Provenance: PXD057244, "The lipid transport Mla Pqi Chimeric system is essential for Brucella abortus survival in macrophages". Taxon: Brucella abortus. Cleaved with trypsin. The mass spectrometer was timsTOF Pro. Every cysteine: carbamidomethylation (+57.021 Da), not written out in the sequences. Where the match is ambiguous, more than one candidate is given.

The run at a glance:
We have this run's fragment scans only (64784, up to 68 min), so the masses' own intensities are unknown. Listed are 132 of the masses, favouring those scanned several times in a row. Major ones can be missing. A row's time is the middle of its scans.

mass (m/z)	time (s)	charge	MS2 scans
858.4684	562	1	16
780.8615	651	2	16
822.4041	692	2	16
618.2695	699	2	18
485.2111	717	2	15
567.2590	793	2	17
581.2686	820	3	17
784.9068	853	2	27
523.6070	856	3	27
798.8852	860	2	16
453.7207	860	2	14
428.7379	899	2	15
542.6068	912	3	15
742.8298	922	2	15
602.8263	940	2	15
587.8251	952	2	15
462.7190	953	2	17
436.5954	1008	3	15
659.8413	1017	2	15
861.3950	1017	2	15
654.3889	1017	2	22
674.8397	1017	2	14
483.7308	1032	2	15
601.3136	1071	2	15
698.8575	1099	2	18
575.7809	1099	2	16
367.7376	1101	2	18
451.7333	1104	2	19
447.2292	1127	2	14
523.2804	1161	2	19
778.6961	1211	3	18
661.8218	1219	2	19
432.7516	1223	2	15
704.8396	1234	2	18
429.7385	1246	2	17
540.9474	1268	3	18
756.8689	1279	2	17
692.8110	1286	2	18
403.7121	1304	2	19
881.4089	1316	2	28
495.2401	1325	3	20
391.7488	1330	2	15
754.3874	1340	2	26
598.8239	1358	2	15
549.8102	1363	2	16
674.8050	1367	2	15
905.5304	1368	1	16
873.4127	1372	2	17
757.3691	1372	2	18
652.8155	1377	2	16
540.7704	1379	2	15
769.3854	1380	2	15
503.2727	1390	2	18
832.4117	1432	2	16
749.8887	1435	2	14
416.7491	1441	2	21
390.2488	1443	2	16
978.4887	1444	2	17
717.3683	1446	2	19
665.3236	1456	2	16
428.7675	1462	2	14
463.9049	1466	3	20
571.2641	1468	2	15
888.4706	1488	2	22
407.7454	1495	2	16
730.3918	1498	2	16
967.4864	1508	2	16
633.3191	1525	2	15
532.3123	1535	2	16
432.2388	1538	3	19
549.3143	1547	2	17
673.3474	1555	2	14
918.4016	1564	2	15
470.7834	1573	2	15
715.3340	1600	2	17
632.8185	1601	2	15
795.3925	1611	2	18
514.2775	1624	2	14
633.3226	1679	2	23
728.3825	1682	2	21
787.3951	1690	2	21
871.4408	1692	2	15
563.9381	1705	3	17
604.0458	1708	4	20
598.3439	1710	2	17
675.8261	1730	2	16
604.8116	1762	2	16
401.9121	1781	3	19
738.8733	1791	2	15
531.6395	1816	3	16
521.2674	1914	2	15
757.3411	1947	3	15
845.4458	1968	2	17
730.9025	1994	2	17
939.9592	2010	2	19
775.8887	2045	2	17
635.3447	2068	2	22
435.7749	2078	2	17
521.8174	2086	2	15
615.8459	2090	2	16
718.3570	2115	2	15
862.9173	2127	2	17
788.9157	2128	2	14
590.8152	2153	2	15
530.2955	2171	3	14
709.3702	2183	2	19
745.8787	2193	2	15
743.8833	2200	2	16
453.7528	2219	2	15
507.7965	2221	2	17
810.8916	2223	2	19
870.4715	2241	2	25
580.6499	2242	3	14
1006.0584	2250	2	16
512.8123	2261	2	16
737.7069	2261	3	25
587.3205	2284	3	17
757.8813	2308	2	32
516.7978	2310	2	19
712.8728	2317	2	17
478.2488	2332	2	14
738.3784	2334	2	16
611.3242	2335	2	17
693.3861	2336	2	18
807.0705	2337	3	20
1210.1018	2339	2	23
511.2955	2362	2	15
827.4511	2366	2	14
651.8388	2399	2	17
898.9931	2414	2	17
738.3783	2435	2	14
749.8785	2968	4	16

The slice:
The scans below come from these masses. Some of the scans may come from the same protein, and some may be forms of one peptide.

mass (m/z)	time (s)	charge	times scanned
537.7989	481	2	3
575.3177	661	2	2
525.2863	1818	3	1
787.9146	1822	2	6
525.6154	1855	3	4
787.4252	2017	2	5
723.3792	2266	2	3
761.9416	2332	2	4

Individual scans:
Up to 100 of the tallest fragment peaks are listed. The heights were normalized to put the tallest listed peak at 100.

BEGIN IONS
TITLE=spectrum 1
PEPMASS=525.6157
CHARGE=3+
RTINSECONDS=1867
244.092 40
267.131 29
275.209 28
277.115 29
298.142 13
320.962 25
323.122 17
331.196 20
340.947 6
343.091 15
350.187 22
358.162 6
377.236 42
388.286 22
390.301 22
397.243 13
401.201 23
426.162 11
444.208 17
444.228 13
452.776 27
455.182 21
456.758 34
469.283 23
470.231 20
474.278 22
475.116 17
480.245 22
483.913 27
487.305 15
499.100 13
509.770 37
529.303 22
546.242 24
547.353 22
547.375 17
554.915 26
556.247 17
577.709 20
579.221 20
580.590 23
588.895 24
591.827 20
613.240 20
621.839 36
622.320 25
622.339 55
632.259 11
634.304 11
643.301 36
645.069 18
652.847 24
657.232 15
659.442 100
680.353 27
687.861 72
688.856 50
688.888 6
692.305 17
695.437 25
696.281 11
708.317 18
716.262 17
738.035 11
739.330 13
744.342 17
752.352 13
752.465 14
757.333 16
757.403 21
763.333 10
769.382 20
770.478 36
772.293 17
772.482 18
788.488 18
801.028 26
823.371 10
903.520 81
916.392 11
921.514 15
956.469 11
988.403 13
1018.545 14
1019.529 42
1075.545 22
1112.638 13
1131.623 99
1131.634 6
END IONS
Putative IDs:
1. SLDQLN[Deamidated]DELGTLKK | very high
From: Large ribosomal subunit protein uL29 (rpmC, Q57CR6)
Marked peaks:
275.209 y2
298.142 b3-H2O
358.162 DEL internal
388.286 y3
401.201 ELGT internal
444.208 b4
509.770 y9++
621.839 y11-NH3++
659.442 y6
687.861 y12++
770.478 y7-H2O
788.488 y7
903.520 y8
916.392 b8
1018.545 y9
1131.623 y10

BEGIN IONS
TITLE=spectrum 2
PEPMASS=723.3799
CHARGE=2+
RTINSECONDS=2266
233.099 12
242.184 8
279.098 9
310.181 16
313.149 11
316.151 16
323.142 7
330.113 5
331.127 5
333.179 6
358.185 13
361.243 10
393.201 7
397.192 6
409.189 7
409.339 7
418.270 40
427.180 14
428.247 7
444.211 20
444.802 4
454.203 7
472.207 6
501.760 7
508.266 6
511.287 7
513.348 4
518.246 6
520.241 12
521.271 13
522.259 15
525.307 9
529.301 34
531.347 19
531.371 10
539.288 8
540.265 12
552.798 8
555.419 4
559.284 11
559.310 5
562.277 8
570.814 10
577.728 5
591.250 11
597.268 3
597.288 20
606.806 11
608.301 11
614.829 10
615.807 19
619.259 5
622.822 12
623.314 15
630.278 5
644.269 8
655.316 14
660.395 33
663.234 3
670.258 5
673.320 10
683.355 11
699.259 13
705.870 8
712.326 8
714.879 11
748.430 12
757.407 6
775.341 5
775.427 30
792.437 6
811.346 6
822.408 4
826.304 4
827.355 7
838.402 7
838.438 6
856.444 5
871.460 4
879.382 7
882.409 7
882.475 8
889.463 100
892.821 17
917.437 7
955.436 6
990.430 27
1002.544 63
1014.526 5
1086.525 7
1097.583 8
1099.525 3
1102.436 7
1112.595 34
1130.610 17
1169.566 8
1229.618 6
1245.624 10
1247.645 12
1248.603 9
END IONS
Compared with scan 1, this peptide measures about 129.08 Da lighter. Recurring here: scan 1's b4. Moved by the same mass, divided by the ion's charge: that scan's y9 to 889.463 (y8 here), y10 to 1002.544 (y9 here), y12++ to 623.314 (y11++ here).
Putative IDs:
1. SLDQLNDELGTLK | very high
From: Large ribosomal subunit protein uL29 (rpmC, Q57CR6)
Marked peaks:
242.184 y2-H2O
316.151 b3
361.243 y3
418.270 y4
427.180 b4-NH3
444.211 b4
472.207 LNDE internal
513.348 y5-H2O
531.347 y5
539.288 b5-H2O
540.265 b5-NH3
623.314 y11++
660.395 y6
714.879 p-NH3++
757.407 y7-H2O
775.427 y7
871.460 y8-H2O
889.463 y8
1002.544 y9
1112.595 y10-H2O
1130.610 y10
1245.624 y11

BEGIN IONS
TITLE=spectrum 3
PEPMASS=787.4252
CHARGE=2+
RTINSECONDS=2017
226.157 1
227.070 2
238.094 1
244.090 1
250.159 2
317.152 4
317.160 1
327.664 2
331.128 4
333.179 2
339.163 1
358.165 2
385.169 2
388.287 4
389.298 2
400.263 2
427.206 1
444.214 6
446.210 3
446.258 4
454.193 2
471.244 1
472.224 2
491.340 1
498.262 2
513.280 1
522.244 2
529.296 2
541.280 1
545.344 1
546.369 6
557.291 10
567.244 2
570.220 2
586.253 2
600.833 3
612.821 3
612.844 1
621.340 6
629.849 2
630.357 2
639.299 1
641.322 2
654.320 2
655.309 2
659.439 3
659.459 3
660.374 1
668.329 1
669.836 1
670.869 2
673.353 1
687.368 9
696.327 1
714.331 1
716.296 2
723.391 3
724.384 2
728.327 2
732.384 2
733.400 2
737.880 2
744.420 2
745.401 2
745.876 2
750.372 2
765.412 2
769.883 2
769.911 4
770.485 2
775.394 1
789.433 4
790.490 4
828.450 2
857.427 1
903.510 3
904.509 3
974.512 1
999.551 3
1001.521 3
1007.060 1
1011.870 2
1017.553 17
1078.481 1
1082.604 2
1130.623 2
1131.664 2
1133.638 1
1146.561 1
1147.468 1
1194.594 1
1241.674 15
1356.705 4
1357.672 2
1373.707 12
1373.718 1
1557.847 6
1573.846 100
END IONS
Against scan 1, this peptide measures about 0.99 Da lighter. The peaks in common include scan 1's b4, y3, y6 and y8. Moved by the same mass, divided by the ion's charge: scan 1's y9 to 1017.553, y10 to 1130.623, y12++ to 687.368.
Putative IDs:
1. SLDQLNDELGTLKK | very high
From: Large ribosomal subunit protein uL29 (rpmC, Q57CR6)
Marked peaks:
388.287 y3
444.214 b4
529.296 a5
546.369 y5
557.291 b5
621.340 y11-NH3++
629.849 y11++
654.320 b6-NH3
659.439 y6
687.368 y12++
770.485 y7-H2O
903.510 y8
999.551 y9-H2O
1017.553 y9
1130.623 y10
1241.674 y11-NH3
1356.705 y12-NH3
1373.718 y12
1573.846 p

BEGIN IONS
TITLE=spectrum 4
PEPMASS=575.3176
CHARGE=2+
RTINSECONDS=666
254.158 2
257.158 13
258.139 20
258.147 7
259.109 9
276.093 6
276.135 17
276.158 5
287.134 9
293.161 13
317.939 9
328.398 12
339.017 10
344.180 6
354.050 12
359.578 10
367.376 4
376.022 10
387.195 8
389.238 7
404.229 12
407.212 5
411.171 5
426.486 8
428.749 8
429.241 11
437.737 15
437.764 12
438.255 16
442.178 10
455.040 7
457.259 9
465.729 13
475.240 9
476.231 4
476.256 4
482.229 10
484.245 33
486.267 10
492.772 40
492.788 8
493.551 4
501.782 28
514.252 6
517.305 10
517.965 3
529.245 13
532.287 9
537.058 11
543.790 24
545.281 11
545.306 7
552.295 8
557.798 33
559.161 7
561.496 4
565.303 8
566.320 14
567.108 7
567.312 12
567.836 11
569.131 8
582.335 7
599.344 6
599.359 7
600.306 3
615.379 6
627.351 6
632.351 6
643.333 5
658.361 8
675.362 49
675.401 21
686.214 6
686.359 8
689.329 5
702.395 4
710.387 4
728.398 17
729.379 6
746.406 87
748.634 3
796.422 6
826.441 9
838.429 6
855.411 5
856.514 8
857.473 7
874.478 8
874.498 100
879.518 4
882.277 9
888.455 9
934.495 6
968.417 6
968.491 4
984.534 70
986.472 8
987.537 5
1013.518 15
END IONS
Putative IDs:
1. FQKATGQLEK | very high
From: Large ribosomal subunit protein uL29 (rpmC, Q57CR6)
Marked peaks:
258.147 y2-H2O
259.109 b2-NH3
276.135 b2
276.158 y2
287.134 TGQ internal
389.238 y3
404.229 b3
428.749 y8-H2O++
429.241 y8-NH3++
437.737 b8++
457.259 b4-H2O
492.772 y9-H2O++
501.782 y9++
517.305 y4
566.320 p-H2O++
675.362 y6
728.398 y7-H2O
729.379 y7-NH3
746.406 y7
857.473 y8-NH3
874.478 b8
874.498 y8
984.534 y9-H2O

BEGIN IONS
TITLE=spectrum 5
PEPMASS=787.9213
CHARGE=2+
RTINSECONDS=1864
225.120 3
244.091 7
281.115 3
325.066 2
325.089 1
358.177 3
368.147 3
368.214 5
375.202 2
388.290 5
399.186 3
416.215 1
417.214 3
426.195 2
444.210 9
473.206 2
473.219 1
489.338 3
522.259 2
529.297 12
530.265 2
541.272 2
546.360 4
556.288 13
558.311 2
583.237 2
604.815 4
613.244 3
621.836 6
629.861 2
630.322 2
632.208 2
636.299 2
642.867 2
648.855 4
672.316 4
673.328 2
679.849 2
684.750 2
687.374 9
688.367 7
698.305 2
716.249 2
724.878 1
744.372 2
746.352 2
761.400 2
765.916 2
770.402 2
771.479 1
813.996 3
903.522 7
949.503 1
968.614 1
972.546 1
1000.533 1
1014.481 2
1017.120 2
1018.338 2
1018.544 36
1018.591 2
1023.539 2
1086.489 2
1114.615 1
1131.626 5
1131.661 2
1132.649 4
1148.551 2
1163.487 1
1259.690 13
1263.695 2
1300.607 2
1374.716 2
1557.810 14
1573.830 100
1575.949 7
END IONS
Same neutral mass as scan 1, at another charge and at about the same time. Shared peaks include that scan's b4, y3, y8, y9 and y10.
Putative IDs:
1. SLDQLN[Deamidated]DELGTLKK | very high
From: Large ribosomal subunit protein uL29 (rpmC, Q57CR6)
Marked peaks:
388.290 y3
416.215 a4
426.195 b4-H2O
444.210 b4
489.338 y4
546.360 y5
621.836 y11-NH3++
672.316 b6
903.522 y8
1000.533 y9-H2O
1018.544 y9
1086.489 b10
1114.615 y10-NH3
1131.626 y10
1259.690 y11
1300.607 b12
1374.716 y12

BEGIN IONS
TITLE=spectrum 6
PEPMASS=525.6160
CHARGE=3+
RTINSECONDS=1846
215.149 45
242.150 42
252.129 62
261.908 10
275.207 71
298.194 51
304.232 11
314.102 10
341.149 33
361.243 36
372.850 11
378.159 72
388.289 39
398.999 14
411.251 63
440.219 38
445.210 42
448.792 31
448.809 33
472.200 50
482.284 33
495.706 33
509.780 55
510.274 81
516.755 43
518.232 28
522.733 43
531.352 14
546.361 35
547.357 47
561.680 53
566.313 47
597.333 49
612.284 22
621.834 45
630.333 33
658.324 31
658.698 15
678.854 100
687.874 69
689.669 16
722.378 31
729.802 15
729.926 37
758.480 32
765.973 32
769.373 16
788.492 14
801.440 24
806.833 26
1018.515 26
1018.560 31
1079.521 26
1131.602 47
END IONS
Same precursor as scan 1 and at about the same time. Recurring here: scan 1's y2, y3, y7, y9 and y9++.
Putative IDs:
1. SLDQLN[Deamidated]DELGTLKK | high
From: Large ribosomal subunit protein uL29 (rpmC, Q57CR6)
Marked peaks:
275.207 y2
388.289 y3
472.200 DQLN[Deamidated] internal
509.780 y9++
546.361 y5
566.313 y10++
621.834 y11-NH3++
630.333 y11++
678.854 y12-H2O++
788.492 y7
1018.560 y9

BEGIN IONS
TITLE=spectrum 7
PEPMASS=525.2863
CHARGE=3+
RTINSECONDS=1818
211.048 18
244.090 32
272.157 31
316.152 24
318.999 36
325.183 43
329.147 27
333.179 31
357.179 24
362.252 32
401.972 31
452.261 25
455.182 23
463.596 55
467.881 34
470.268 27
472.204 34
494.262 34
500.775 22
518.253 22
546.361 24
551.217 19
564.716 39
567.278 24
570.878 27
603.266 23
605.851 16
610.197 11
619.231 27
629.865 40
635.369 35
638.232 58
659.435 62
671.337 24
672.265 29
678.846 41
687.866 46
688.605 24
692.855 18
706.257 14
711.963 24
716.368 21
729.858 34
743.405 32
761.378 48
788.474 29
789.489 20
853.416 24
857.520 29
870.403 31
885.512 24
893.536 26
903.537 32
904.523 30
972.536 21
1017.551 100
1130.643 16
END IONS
Same neutral mass as scan 3, in a different charge state, but 3 min earlier. Recurring here: scan 3's y5, y6, y9 and y10.
Putative IDs:
1. SLDQLNDELGTLKK | very high
From: Large ribosomal subunit protein uL29 (rpmC, Q57CR6)
Marked peaks:
316.152 b3
357.179 LDQ internal
452.261 y8++
472.204 LNDE internal
500.775 y9-NH3++
546.361 y5
629.865 y11++
659.435 y6
671.337 b6
678.846 y12-NH3++
788.474 y7
885.512 y8-H2O
1017.551 y9
1130.643 y10

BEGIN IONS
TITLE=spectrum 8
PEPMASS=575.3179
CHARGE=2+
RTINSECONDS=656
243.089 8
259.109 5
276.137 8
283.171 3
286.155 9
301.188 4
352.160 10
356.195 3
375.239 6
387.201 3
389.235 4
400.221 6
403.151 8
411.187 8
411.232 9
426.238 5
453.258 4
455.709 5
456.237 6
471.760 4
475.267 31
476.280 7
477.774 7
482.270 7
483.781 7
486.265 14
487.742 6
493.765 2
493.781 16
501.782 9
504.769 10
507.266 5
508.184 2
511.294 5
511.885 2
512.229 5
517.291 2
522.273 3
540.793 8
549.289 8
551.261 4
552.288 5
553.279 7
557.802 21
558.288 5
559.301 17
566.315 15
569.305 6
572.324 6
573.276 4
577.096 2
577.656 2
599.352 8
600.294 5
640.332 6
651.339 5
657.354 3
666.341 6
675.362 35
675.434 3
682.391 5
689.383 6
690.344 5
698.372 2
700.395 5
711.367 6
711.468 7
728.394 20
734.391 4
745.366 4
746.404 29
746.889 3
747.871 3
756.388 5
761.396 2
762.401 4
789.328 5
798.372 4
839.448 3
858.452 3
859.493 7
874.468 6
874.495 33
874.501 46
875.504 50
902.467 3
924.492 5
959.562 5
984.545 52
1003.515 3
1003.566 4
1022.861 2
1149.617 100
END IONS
The same precursor as scan 4 and at about the same time. The peaks in common include that scan's b2, b8, y3, y6, y7, y8 and y9++.
Putative IDs:
1. FQKATGQLEK | very high
From: Large ribosomal subunit protein uL29 (rpmC, Q57CR6)
Marked peaks:
259.109 b2-NH3
276.137 b2
301.188 KAT internal
387.201 b3-NH3
389.235 y3
400.221 TGQL internal
475.267 b4
501.782 y9++
517.291 y4
566.315 p-H2O++
657.354 y6-H2O
675.362 y6
728.394 y7-H2O
746.404 y7
761.396 b7
874.468 b8
874.501 y8
875.504 y8 isotope
984.545 y9-H2O
1003.515 b9
1149.617 p

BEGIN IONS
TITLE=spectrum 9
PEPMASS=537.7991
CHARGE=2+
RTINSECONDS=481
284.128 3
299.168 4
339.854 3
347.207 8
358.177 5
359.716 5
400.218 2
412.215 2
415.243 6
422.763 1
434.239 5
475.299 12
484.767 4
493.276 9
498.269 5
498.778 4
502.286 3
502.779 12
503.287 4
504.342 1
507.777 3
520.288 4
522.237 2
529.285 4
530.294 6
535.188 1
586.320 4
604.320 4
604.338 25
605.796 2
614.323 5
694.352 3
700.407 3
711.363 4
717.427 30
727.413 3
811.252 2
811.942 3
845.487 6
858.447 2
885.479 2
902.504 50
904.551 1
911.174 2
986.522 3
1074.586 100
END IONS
Putative IDs:
1. ATGQLEKTAR | very high
From: Large ribosomal subunit protein uL29 (rpmC, Q57CR6)
Marked peaks:
347.207 y3
358.177 b4
400.218 TGQL internal
475.299 y4
493.276 y9-H2O++
502.286 y9++
529.285 p-NH3++
586.320 y5-H2O
604.338 y5
700.407 y6-NH3
711.363 b7-NH3
717.427 y6
845.487 y7
885.479 y8-NH3
902.504 y8
986.522 y9-NH3
1074.586 p

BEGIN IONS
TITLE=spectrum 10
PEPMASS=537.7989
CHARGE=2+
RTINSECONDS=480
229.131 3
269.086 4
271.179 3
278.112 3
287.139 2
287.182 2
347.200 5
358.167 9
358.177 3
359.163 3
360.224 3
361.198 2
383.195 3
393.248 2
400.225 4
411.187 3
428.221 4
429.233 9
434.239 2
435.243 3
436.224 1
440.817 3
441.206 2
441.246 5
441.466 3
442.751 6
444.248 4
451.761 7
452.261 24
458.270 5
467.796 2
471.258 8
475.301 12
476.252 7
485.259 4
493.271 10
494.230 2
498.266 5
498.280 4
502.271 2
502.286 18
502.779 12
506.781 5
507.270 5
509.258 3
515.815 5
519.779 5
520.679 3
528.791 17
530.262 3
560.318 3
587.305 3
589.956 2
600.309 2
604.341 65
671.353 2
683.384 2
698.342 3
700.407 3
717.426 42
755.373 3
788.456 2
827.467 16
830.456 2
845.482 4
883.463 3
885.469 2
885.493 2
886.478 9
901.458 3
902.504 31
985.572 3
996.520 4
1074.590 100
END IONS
Same precursor as scan 9 and at about the same time. Recurring here: that scan's b4, y3, y4, y5, y6, y7, y8 and y9++.
Putative IDs:
1. ATGQLEKTAR | very high
From: Large ribosomal subunit protein uL29 (rpmC, Q57CR6)
Marked peaks:
229.131 y2-NH3
347.200 y3
358.177 b4
442.751 y8-H2O++
451.761 y8++
458.270 y4-NH3
471.258 b5
475.301 y4
493.271 y9-H2O++
502.286 y9++
528.791 p-H2O++
587.305 y5-NH3
600.309 b6
604.341 y5
700.407 y6-NH3
717.426 y6
827.467 y7-H2O
845.482 y7
883.463 b9-NH3
885.469 y8-NH3
902.504 y8
1074.590 p

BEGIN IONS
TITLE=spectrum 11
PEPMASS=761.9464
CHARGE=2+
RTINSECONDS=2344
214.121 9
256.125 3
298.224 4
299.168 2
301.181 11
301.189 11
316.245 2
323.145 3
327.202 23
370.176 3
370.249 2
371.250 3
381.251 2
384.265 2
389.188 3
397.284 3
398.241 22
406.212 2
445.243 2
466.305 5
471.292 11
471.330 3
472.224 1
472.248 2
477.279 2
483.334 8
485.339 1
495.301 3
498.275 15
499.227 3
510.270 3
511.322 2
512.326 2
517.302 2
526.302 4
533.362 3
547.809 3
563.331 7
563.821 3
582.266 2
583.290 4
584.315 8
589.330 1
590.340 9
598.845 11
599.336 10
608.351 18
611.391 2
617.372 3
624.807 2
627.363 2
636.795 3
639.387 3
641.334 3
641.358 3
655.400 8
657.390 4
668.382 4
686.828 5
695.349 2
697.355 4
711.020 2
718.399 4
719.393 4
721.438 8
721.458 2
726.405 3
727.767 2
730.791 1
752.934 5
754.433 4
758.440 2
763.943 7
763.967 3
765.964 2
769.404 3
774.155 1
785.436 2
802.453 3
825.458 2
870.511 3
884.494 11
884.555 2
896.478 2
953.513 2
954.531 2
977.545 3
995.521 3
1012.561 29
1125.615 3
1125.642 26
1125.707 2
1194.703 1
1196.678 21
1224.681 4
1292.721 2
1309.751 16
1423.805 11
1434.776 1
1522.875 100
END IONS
Putative IDs:
1. VNIALQYIHGIGPK | very high
From: Small ribosomal subunit protein uS13 (rpsM, Q57CT0)
Marked peaks:
214.121 b2
301.189 y3
327.202 b3
398.241 b4
471.292 y5
498.275 y9-NH3++
511.322 b5
563.331 y10++
590.340 y11-NH3++
598.845 y11++
608.351 y6
611.391 a6
639.387 b6
721.438 y7
752.934 p-H2O++
802.453 b7
884.494 y8
995.521 y9-NH3
1012.561 y9
1125.642 y10
1196.678 y11
1292.721 y12-NH3
1309.751 y12
1423.805 y13
1522.875 p

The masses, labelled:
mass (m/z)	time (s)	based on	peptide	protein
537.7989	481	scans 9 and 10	ATGQLEKTAR	rpmC
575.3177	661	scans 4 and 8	FQKATGQLEK	rpmC
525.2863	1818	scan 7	SLDQLNDELGTLKK	rpmC
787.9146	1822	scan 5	SLDQLN[Deamidated]DELGTLKK	rpmC
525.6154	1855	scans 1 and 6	SLDQLN[Deamidated]DELGTLKK	rpmC
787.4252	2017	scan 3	SLDQLNDELGTLKK	rpmC
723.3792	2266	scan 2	SLDQLNDELGTLK	rpmC
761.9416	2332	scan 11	VNIALQYIHGIGPK	rpsM

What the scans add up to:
- Scans 1, 2, 3, 4, 5, 6, 7, 8, 9 and 10: 4 peptides of Large ribosomal subunit protein uL29 (rpmC, Q57CR6). These scans cover residues 10-23 and 30-42 of its 66 residues.